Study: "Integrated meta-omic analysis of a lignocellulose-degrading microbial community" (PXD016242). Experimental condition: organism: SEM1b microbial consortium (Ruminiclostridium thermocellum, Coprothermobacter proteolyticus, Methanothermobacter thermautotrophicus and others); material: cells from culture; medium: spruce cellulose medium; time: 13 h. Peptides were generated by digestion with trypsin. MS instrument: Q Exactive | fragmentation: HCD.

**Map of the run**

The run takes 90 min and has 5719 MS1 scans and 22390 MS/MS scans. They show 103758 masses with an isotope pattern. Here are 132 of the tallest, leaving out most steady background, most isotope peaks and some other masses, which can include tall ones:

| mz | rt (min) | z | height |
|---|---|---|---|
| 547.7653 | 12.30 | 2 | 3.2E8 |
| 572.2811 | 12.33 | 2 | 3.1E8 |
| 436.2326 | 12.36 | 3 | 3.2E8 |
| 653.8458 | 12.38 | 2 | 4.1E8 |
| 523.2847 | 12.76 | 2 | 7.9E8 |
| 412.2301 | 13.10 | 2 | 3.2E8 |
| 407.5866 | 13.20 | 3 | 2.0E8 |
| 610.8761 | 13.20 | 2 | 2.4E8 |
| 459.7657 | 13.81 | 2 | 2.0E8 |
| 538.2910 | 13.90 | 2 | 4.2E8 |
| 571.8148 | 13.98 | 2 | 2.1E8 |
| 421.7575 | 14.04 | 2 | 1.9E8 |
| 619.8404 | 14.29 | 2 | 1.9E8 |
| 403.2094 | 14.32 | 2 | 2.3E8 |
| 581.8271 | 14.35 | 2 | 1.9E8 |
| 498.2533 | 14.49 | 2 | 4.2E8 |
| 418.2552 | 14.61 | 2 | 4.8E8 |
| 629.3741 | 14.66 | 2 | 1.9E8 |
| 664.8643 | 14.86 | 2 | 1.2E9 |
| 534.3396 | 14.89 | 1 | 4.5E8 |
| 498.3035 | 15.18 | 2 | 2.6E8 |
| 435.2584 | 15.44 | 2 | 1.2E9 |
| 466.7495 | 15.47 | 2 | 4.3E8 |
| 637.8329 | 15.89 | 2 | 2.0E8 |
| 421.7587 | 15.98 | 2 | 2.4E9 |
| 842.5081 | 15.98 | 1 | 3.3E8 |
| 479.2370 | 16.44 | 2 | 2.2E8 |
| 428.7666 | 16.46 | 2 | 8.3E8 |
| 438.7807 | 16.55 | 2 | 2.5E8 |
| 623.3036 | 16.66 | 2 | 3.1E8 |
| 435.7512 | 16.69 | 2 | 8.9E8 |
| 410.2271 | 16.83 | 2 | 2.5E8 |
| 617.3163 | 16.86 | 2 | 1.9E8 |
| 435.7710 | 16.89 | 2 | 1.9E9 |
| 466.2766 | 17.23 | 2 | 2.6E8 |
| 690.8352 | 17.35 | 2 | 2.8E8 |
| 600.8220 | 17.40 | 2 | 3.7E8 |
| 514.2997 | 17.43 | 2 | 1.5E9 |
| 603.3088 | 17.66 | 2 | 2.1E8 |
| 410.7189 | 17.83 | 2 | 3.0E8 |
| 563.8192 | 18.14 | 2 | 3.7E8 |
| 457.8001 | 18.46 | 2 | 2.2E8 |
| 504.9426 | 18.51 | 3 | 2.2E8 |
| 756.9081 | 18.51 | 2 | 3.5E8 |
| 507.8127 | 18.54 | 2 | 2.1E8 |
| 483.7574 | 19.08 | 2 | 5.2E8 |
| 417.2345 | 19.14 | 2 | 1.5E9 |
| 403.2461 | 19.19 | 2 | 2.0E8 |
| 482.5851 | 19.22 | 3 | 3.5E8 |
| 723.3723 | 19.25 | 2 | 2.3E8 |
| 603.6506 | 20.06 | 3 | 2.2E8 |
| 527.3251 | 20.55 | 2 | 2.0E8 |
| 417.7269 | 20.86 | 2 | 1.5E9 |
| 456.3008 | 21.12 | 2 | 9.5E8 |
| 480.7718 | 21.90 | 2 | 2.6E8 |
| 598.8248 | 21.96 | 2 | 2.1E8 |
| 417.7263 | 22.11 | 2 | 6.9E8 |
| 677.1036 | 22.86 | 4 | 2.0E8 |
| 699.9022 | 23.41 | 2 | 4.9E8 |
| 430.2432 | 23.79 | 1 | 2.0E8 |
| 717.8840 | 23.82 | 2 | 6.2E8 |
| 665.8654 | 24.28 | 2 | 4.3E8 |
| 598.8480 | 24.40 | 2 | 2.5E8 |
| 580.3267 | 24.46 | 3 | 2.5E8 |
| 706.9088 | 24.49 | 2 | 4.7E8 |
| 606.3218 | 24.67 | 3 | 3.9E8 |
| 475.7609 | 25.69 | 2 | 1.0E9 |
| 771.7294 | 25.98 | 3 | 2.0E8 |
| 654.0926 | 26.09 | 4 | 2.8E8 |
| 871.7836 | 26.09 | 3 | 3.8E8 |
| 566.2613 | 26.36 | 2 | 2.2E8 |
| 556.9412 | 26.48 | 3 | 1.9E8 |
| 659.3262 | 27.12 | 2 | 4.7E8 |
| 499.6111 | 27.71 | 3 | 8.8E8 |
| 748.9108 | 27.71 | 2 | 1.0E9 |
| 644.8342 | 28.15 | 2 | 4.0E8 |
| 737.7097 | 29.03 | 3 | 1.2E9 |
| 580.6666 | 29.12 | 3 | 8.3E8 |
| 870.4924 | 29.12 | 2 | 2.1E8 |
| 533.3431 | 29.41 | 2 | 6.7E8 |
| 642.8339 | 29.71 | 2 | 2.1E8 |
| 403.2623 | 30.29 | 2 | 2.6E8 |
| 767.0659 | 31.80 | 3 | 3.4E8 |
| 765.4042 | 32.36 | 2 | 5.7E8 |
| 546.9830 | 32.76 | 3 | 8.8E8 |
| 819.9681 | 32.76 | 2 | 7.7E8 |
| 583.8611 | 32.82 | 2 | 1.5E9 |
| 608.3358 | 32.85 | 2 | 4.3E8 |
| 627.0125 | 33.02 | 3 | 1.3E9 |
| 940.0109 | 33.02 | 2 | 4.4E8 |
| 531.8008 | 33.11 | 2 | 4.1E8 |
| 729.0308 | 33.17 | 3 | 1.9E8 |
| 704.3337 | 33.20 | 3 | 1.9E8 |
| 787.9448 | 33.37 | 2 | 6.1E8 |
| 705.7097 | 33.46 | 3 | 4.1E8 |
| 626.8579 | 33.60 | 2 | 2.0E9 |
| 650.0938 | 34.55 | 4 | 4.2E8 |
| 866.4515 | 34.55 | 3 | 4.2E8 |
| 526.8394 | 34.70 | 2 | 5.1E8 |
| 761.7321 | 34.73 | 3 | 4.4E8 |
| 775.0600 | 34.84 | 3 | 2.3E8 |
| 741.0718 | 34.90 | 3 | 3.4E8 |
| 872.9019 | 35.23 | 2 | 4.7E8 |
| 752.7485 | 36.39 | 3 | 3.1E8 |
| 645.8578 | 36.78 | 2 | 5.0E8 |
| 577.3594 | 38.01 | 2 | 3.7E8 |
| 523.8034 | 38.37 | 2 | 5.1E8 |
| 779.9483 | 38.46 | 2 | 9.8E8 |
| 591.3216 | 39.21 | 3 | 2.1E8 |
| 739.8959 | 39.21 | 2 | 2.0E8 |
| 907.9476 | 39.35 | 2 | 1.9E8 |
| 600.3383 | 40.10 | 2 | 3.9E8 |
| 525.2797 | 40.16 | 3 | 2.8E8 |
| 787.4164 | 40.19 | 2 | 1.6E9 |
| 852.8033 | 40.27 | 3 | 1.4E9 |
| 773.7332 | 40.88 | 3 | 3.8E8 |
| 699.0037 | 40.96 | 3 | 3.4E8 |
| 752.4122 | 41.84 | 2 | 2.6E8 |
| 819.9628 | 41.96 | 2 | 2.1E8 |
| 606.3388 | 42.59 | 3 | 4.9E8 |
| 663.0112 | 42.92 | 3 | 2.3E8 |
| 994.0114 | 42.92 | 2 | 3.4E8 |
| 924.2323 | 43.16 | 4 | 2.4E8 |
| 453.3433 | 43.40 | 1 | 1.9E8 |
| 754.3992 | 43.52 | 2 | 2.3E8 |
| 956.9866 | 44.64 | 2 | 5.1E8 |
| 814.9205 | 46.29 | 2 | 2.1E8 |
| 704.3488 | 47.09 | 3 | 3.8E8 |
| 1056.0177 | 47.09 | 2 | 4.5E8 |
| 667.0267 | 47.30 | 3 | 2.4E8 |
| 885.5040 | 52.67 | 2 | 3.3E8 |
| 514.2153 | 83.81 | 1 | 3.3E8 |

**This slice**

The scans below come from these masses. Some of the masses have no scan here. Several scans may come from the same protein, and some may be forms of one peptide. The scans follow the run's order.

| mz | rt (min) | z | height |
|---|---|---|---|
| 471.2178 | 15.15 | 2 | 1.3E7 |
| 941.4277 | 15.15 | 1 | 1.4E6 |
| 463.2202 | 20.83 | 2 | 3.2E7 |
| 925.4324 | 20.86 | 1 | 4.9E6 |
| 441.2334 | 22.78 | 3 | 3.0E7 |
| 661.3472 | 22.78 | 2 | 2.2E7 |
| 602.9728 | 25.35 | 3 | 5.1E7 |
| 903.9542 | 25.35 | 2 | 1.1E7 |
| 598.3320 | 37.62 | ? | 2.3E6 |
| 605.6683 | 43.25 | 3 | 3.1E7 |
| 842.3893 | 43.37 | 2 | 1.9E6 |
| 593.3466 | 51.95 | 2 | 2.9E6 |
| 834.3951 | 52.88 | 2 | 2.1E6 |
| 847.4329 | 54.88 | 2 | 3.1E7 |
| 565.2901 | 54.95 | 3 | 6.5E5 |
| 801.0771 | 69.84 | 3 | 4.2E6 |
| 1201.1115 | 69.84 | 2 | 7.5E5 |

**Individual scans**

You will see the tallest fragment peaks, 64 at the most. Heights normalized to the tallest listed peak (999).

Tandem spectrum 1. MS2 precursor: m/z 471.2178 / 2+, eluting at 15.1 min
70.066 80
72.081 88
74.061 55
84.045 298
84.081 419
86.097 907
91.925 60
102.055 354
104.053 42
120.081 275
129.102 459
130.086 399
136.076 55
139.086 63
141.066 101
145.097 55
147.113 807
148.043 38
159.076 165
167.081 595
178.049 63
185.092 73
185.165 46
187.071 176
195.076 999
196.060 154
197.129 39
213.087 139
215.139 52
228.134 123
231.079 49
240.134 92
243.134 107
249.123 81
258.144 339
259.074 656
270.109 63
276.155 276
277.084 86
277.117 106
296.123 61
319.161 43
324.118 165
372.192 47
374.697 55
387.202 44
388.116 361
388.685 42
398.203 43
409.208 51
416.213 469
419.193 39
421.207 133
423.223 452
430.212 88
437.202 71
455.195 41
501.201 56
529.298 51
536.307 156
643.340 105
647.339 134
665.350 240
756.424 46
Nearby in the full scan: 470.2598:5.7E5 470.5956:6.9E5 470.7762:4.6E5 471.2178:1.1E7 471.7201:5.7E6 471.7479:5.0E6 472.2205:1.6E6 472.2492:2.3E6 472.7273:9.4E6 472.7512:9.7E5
Marked peaks: 147.113 y_1, 276.155 y_2, 423.223 y_3, 536.307 y_4, 665.350 y_5, 277.084 b_2, 129.102 y_1-H2O, 130.086 y_1-NH3, 258.144 y_2-H2O, 647.339 y_5-H2O, 213.087 b_2-CH4SO, 259.074 b_2-H2O, 388.116 b_3-H2O, 501.201 b_4-H2O, 102.055 a_1, 215.139 internal EL-CO, 243.134 internal EL, 249.123 internal FE-CO, 277.117 internal FE, 84.045 imm. E-H2O, 84.081 imm. K-NH3, 86.097 imm. L/I, 104.053 imm. M, 120.081 imm. F
Proposed sequence: EM(+15.99)ELFEK [0.99]
From: Phosphoglycerate kinase (pgk, B5Y8I0, Coprothermobacter proteolyticus)

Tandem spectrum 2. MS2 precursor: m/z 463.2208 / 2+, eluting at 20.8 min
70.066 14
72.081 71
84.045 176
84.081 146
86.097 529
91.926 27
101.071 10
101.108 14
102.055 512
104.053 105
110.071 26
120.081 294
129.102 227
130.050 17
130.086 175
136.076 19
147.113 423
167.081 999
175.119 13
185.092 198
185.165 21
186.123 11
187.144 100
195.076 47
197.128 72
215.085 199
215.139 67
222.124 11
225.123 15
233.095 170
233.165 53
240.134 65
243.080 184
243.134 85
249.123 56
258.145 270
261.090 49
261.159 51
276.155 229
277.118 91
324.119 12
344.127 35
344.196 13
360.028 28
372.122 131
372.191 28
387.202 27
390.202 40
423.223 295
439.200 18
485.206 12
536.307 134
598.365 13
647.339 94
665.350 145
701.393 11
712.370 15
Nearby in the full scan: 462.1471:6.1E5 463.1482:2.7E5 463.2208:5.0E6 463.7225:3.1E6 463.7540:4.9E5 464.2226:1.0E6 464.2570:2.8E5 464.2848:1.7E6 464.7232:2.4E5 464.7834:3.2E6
Against scan 1, the neutral mass is about 15.99 Da lighter. The peaks in common include that scan's y_1, y_2, y_3, y_4 and y_5. Moved by the same mass: scan 1's b_2 to 261.090.
Marked peaks: 147.113 y_1, 276.155 y_2, 423.223 y_3, 536.307 y_4, 665.350 y_5, 261.090 b_2, 129.102 y_1-H2O, 130.086 y_1-NH3, 258.145 y_2-H2O, 647.339 y_5-H2O, 243.080 b_2-H2O, 372.122 b_3-H2O, 485.206 b_4-H2O, 102.055 a_1, 233.095 a_2, 215.139 internal EL-CO, 225.123 internal EL-H2O, 233.165 internal LF-CO, 243.134 internal EL, 249.123 internal FE-CO, 261.159 internal LF, 277.118 internal FE, 372.191 internal ELF-H2O, 390.202 internal ELF, 84.045 imm. E-H2O, 84.081 imm. K-NH3, 86.097 imm. L/I, 101.108 imm. K, 104.053 imm. M, 120.081 imm. F
Proposed sequence: EMELFEK [0.99]
From: Phosphoglycerate kinase (pgk, B5Y8I0, Coprothermobacter proteolyticus)

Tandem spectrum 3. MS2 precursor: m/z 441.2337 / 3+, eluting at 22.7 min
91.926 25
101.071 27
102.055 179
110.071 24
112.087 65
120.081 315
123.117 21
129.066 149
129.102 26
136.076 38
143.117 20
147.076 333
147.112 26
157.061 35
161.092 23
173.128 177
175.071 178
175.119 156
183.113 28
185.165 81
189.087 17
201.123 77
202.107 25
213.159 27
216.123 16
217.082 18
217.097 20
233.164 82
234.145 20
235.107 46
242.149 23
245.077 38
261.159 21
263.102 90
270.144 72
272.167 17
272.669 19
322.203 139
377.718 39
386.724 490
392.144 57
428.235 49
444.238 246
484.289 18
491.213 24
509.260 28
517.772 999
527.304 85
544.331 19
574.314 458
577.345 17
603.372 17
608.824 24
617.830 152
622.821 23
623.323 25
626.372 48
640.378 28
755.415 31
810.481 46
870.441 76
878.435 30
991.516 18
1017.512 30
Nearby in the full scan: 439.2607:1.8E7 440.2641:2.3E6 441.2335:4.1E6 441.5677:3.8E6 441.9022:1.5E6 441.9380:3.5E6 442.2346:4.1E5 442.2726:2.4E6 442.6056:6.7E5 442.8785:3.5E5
Marked peaks: 175.119 y_1, 544.331 y_4, 272.669 y_4^2+, 322.203 y_5^2+, 386.724 y_6^2+, 444.238 y_7^2+, 517.772 y_8^2+, 574.314 y_9^2+, 617.830 y_10^2+, 175.071 b_2, 428.235 y_3-NH3, 527.304 y_4-NH3, 626.372 y_5-NH3, 755.415 y_6-NH3, 377.718 y_6-H2O^2+, 870.441 y_7-NH3, 1017.512 y_8-NH3, 509.260 y_8-NH3^2+, 608.824 y_10-H2O^2+, 157.061 b_2-H2O, 270.144 b_3-H2O, 147.076 a_2, 173.128 internal SI-CO, 183.113 internal SI-H2O, 201.123 internal SI, 217.082 internal DE-CO, 233.164 internal IF-CO, 235.107 internal FD-CO, 245.077 internal DE, 261.159 internal IF, 263.102 internal FD, 392.144 internal FDE, 491.213 internal FDEV, 102.055 imm. E, 112.087 imm. R-NH3, 120.081 imm. F
Proposed sequence: SSIFDEVVNRR [0.99]
From: cysteine-S-conjugate beta-lyase (Cthe_2800, A3DJ70, Acetivibrio thermocellus)

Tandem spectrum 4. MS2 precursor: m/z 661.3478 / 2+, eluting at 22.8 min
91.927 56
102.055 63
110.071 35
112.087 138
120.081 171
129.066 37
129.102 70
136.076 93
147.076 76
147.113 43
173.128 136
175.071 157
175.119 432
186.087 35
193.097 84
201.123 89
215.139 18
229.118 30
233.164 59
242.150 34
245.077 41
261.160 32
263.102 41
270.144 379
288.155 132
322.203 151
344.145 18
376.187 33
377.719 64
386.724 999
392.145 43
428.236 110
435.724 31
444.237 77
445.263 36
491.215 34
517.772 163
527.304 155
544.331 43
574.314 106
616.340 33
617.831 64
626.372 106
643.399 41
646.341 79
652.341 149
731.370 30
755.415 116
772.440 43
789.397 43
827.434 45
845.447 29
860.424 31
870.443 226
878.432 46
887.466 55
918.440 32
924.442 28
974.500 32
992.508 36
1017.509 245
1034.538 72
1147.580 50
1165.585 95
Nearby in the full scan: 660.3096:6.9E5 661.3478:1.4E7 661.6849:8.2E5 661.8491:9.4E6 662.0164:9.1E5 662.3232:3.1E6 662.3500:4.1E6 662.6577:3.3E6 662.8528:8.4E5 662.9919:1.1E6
The same neutral mass as scan 3, at another charge and at about the same time. Shared peaks include that scan's y_1, y_4, y_5^2+, y_6^2+, y_7^2+, y_8^2+, y_9^2+ and y_10^2+.
Marked peaks: 175.119 y_1, 445.263 y_3, 544.331 y_4, 643.399 y_5, 322.203 y_5^2+, 772.440 y_6, 386.724 y_6^2+, 887.466 y_7, 444.237 y_7^2+, 1034.538 y_8, 517.772 y_8^2+, 574.314 y_9^2+, 617.831 y_10^2+, 175.071 b_2, 288.155 b_3, 1147.580 b_10, 428.236 y_3-NH3, 527.304 y_4-NH3, 626.372 y_5-NH3, 755.415 y_6-NH3, 377.719 y_6-H2O^2+, 870.443 y_7-NH3, 435.724 y_7-NH3^2+, 1017.509 y_8-NH3, 270.144 b_3-H2O, 147.076 a_2, 652.341 precursor-H2O^2+, 173.128 internal SI-CO, 201.123 internal SI, 229.118 internal EV, 233.164 internal IF-CO, 245.077 internal DE, 261.160 internal IF, 263.102 internal FD, 344.145 internal DEV, 376.187 internal IFD, 392.145 internal FDE, 491.215 internal FDEV, 102.055 imm. E, 112.087 imm. R-NH3, 120.081 imm. F
Proposed sequence: SSIFDEVVNRR [0.99]
From: cysteine-S-conjugate beta-lyase (Cthe_2800, A3DJ70, Acetivibrio thermocellus)

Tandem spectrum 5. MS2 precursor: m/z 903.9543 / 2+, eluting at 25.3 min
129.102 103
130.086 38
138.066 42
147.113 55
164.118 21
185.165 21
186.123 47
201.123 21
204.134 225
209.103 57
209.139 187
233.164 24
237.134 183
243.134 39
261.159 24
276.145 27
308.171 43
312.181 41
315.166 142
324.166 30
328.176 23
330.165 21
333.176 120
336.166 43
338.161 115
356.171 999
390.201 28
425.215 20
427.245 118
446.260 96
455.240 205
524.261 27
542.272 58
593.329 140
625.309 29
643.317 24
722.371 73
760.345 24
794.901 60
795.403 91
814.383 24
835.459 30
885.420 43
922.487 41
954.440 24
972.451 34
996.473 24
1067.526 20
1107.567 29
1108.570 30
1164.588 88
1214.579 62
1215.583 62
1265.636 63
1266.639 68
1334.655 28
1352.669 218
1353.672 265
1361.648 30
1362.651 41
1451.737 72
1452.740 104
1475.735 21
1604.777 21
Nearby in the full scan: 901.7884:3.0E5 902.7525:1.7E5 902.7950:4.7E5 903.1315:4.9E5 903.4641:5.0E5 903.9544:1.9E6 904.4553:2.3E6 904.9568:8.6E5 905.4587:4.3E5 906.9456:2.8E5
Marked peaks: 147.113 y_1, 204.134 y_2, 333.176 y_3, 446.260 y_4, 593.329 y_5, 722.371 y_6, 835.459 y_7, 922.487 y_8, 1107.567 y_11, 1164.588 y_12, 1265.636 y_13, 1352.669 y_14, 1451.737 y_15, 794.901 y_16^2+, 356.171 b_3, 455.240 b_4, 542.272 b_5, 643.317 b_6, 814.383 b_9, 885.420 b_10, 972.451 b_11, 1214.579 b_13, 1361.648 b_14, 129.102 y_1-H2O, 130.086 y_1-NH3, 186.123 y_2-H2O, 315.166 y_3-H2O, 1334.655 y_14-H2O, 338.161 b_3-H2O, 524.261 b_5-H2O, 625.309 b_6-H2O, 954.440 b_11-H2O, 1067.526 b_12-H2O, 328.176 a_3, 427.245 a_4, 201.123 internal SL, 209.103 internal AH, 209.139 internal HV-CO, 233.164 internal FL-CO, 237.134 internal HV, 243.134 internal LE, 261.159 internal FL, 308.171 internal AHV, 324.166 internal HVS, 330.165 internal SLE, 390.201 internal LEF, 425.215 internal HVST, 795.403 y_16^2+ isotope, 1108.570 y_11 isotope, 1215.583 b_13 isotope, 1266.639 y_13 isotope, 1353.672 y_14 isotope, 1362.651 b_14 isotope, 1452.740 y_15 isotope
Proposed sequence: FAHVSTGGGASLEFLEGK [0.99]
From: Phosphoglycerate kinase (pgk, B5Y8I0, Coprothermobacter proteolyticus)

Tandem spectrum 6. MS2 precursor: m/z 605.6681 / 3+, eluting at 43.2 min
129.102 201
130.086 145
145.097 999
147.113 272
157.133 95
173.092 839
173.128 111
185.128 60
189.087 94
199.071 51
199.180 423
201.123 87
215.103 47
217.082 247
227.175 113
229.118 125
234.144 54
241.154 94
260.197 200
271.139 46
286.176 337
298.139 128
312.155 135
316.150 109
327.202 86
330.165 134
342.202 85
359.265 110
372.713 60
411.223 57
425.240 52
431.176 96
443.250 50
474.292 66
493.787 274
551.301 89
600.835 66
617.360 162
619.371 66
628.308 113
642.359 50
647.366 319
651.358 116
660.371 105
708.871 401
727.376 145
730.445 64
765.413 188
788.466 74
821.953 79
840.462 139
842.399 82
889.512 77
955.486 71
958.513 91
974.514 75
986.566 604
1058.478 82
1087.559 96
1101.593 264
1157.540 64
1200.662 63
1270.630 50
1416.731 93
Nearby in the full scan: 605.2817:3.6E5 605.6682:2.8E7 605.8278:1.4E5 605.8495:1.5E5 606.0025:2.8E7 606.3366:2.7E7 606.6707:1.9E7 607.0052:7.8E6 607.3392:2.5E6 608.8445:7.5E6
Marked peaks: 147.113 y_1, 260.197 y_2, 958.513 y_8, 1270.630 b_12, 129.102 y_1-H2O, 130.086 y_1-NH3, 217.082 a_2, 316.150 a_3
Proposed sequence: EDVISLVTENVAERLK [0.35]
From: Isoaspartyl dipeptidase (Anamo_1099, I4BWR6, Acetomicrobium mobile), if the peptide is right
Another precursor seems to contribute: VFRPFPVDELAQALSK [z=3] - 234.144 y_2, 617.360 y_6, 647.366 b_5, 730.445 y_7, 974.514 y_9, 1087.559 b_9

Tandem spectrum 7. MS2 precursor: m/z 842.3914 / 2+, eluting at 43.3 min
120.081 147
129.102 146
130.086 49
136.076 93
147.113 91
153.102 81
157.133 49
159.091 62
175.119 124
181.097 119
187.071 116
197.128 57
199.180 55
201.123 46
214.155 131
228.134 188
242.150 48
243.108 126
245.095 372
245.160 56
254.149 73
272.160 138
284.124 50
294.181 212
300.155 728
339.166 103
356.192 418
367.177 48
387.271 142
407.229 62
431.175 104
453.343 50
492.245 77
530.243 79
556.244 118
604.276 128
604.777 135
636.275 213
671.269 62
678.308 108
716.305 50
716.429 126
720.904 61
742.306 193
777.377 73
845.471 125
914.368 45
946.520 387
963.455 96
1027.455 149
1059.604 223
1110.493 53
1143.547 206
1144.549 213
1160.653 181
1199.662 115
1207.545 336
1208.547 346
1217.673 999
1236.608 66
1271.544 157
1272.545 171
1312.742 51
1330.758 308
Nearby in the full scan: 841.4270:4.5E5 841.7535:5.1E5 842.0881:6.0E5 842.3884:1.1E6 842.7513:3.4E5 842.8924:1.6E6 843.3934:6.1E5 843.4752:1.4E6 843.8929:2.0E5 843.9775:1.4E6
Marked peaks: 147.113 y_1, 294.181 y_2, 556.244 y_4, 671.269 y_5, 742.306 y_6, 1027.455 y_8, 1271.544 y_10, 636.275 y_10^2+, 187.071 b_2, 300.155 b_3, 129.102 y_1-H2O, 130.086 y_1-NH3, 492.245 y_4-CH4SO, 678.308 y_6-CH4SO, 777.377 y_7-CH4SO, 963.455 y_8-CH4SO, 1110.493 y_9-CH4SO, 1207.545 y_10-CH4SO, 604.276 y_10-CH4SO^2+, 272.160 a_3, 431.175 internal PM(+15.99)W, 530.243 internal PM(+15.99)WV, 716.305 internal PM(+15.99)WVAD, 120.081 imm. F, 159.091 imm. W, 604.777 y_10-CH4SO^2+ isotope, 1208.547 y_10-CH4SO isotope, 1272.545 y_10 isotope
Proposed sequence: ADILPM(+15.99)WVADM(+15.99)DFK [0.99]
From: cysteine-S-conjugate beta-lyase (Cthe_2800, A3DJ70, Acetivibrio thermocellus)

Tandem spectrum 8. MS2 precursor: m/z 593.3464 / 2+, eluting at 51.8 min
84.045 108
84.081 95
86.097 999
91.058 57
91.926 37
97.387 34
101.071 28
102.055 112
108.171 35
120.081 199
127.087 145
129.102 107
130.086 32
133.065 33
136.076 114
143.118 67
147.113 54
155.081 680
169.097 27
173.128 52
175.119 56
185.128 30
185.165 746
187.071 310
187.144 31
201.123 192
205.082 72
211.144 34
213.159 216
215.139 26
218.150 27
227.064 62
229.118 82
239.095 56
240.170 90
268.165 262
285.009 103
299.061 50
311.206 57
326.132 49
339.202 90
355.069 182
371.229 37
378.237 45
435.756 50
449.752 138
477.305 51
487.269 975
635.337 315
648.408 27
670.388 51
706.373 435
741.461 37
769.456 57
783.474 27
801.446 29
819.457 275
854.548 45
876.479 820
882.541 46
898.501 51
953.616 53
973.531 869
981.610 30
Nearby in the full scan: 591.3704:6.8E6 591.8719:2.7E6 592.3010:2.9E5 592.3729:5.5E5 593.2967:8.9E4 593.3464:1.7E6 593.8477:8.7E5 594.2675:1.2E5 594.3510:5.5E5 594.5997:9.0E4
Marked peaks: none
Proposed sequence: no peptide assigned

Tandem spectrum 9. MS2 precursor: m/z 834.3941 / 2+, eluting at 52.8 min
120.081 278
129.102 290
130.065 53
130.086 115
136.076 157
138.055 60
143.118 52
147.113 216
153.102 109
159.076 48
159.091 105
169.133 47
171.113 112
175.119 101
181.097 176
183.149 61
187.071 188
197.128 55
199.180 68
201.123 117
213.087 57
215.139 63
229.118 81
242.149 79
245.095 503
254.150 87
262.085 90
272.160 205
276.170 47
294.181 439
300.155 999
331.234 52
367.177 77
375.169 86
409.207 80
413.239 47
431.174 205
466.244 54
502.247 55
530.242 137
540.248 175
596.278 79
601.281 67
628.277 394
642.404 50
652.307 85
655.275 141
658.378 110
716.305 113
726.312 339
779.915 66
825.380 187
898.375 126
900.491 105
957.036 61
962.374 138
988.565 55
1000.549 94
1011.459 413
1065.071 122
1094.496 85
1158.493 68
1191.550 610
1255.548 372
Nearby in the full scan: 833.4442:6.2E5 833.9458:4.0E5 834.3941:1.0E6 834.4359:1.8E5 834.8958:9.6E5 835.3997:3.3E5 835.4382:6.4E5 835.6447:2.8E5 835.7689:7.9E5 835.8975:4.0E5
Relative to scan 7, this peptide measures about 15.99 Da lighter. The peaks in common include that scan's b_2, b_3, y_1 and y_2. Moved by the same mass: scan 7's y_4 to 540.248, y_5 to 655.275, y_6 to 726.312, y_8 to 1011.459, y_10 to 1255.548.
Marked peaks: 147.113 y_1, 294.181 y_2, 409.207 y_3, 540.248 y_4, 655.275 y_5, 726.312 y_6, 825.380 y_7, 1011.459 y_8, 1158.493 y_9, 1255.548 y_10, 628.277 y_10^2+, 187.071 b_2, 300.155 b_3, 413.239 b_4, 129.102 y_1-H2O, 130.086 y_1-NH3, 276.170 y_2-H2O, 1094.496 y_9-CH4SO, 1191.550 y_10-CH4SO, 596.278 y_10-CH4SO^2+, 159.076 a_2, 272.160 a_3, 143.118 internal VA-CO, 171.113 internal VA, 201.123 internal DI-CO, 229.118 internal DI, 245.095 internal PM(+15.99), 431.174 internal PM(+15.99)W, 530.242 internal PM(+15.99)WV, 601.281 internal PM(+15.99)WVA, 716.305 internal PM(+15.99)WVAD, 120.081 imm. F, 159.091 imm. W
Proposed sequence: ADILPM(+15.99)WVADMDFK [0.99]
From: cysteine-S-conjugate beta-lyase (Cthe_2800, A3DJ70, Acetivibrio thermocellus)

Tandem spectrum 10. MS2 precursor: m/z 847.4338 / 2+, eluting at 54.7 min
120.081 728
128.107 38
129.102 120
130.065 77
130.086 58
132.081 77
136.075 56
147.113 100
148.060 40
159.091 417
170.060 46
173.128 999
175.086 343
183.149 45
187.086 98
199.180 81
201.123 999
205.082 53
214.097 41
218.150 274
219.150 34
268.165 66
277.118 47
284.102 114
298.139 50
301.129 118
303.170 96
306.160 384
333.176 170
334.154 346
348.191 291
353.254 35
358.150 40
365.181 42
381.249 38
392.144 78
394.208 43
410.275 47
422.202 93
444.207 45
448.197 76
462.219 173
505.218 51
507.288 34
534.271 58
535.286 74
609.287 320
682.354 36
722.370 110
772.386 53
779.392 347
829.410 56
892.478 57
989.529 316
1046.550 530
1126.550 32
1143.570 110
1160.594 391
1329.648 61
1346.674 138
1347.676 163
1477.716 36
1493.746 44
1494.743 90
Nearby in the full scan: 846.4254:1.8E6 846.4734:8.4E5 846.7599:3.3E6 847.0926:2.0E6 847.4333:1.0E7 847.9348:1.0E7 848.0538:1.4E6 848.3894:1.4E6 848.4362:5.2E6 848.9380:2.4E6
Marked peaks: 147.113 y_1, 218.150 y_2, 333.176 y_3, 462.219 y_4, 609.287 y_5, 722.370 y_6, 779.392 y_7, 892.478 y_8, 989.529 y_9, 1046.550 y_10, 1160.594 y_11, 1346.674 y_12, 1493.746 y_13, 201.123 b_2, 348.191 b_3, 534.271 b_4, 129.102 y_1-H2O, 130.086 y_1-NH3, 444.207 y_4-H2O, 1143.570 y_11-NH3, 1329.648 y_12-NH3, 173.128 a_2, 268.165 internal GPL, 277.118 internal FE, 301.129 internal WN, 306.160 internal FW-CO, 334.154 internal FW, 358.150 internal WNG, 381.249 internal PLGL, 392.144 internal FED, 448.197 internal FWN, 505.218 internal FWNG, 120.081 imm. F, 159.091 imm. W, 1347.676 y_12 isotope
Proposed sequence: TVFWNGPLGLFEDAK [0.99]
From: Phosphoglycerate kinase (pgk, B5Y8I0, Coprothermobacter proteolyticus)

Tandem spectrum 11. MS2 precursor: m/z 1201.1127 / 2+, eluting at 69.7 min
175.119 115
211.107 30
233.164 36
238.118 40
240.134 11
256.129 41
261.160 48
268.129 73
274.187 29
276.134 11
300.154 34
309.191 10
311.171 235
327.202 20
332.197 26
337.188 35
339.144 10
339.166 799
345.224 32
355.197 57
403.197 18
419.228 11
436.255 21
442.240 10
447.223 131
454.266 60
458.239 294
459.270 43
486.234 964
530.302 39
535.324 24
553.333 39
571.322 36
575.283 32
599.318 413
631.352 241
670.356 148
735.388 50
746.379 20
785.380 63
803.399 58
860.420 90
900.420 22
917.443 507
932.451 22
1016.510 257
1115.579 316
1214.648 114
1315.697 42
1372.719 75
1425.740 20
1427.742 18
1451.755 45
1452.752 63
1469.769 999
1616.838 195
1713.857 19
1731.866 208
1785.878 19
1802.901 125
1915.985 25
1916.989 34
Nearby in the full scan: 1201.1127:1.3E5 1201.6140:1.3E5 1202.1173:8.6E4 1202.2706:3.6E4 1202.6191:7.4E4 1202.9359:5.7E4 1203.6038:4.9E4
Marked peaks: 175.119 y_1, 274.187 y_2, 345.224 y_3, 459.270 y_4, 530.302 y_5, 631.352 y_6, 746.379 y_7, 803.399 y_8, 860.420 y_9, 917.443 y_10, 1016.510 y_11, 1115.579 y_12, 1214.648 y_13, 1315.697 y_14, 1372.719 y_15, 1469.769 y_16, 735.388 y_16^2+, 1616.838 y_17, 1731.866 y_18, 1802.901 y_19, 1915.985 y_20, 211.107 b_2, 268.129 b_3, 339.166 b_4, 486.234 b_5, 599.318 b_6, 670.356 b_7, 785.380 b_8, 932.451 b_9, 442.240 y_4-NH3, 900.420 y_10-NH3, 1451.755 y_16-H2O, 1452.752 y_16-NH3, 1713.857 y_18-H2O, 1785.878 y_19-NH3, 240.134 a_3, 311.171 a_4, 458.239 a_5, 571.322 a_6, 233.164 internal FL-CO, 238.118 internal PGT-H2O, 256.129 internal PGT, 261.160 internal FL, 276.134 internal GAF, 300.154 internal LAD, 332.197 internal AFL, 355.197 internal PGTV, 403.197 internal FPGT, 447.223 internal FLAD, 454.266 internal PGTVV, 553.333 internal PGTVVV, 1916.989 y_20 isotope
Proposed sequence: (-17.03)-QVGAFLADFPGTVVVGGGDTANAVR [0.99]
From: Phosphoglycerate kinase (pgk, B5Y8I0, Coprothermobacter proteolyticus)

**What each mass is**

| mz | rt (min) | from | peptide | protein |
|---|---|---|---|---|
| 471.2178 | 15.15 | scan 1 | EM(+15.99)ELFEK | pgk |
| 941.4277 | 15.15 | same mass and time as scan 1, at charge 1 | EM(+15.99)ELFEK | pgk |
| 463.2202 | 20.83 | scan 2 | EMELFEK | pgk |
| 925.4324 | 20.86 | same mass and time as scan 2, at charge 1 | EMELFEK | pgk |
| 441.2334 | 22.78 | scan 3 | SSIFDEVVNRR | cysteine-S-conjugate beta-lyase (A3DJ70) |
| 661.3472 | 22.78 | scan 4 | SSIFDEVVNRR | cysteine-S-conjugate beta-lyase (A3DJ70) |
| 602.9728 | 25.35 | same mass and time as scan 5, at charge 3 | FAHVSTGGGASLEFLEGK | pgk |
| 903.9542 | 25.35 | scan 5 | FAHVSTGGGASLEFLEGK | pgk |
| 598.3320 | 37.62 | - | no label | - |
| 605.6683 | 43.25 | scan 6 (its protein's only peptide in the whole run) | EDVISLVTENVAERLK (only a guess) | Isoaspartyl dipeptidase (I4BWR6), if the peptide is right (rests on one peptide) |
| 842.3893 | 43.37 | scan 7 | ADILPM(+15.99)WVADM(+15.99)DFK | cysteine-S-conjugate beta-lyase (A3DJ70) |
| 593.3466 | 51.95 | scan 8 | no label | - |
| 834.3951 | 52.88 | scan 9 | ADILPM(+15.99)WVADMDFK | cysteine-S-conjugate beta-lyase (A3DJ70) |
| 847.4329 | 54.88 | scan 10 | TVFWNGPLGLFEDAK | pgk |
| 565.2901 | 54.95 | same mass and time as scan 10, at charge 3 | TVFWNGPLGLFEDAK | pgk |
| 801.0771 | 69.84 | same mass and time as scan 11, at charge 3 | (-17.03)-QVGAFLADFPGTVVVGGGDTANAVR | pgk |
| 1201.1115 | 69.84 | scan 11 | (-17.03)-QVGAFLADFPGTVVVGGGDTANAVR | pgk |

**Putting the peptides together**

- Scans 1, 2, 5, 10 and 11: 4 peptides of Phosphoglycerate kinase (pgk, B5Y8I0, Coprothermobacter proteolyticus). These scans cover residues 311-325 and 332-381 of its 393 residues.
- Scans 3, 4, 7 and 9: 2 peptides of cysteine-S-conjugate beta-lyase (Cthe_2800, A3DJ70, Acetivibrio thermocellus). These scans cover residues 2-12 and 29-42 of its 393 residues.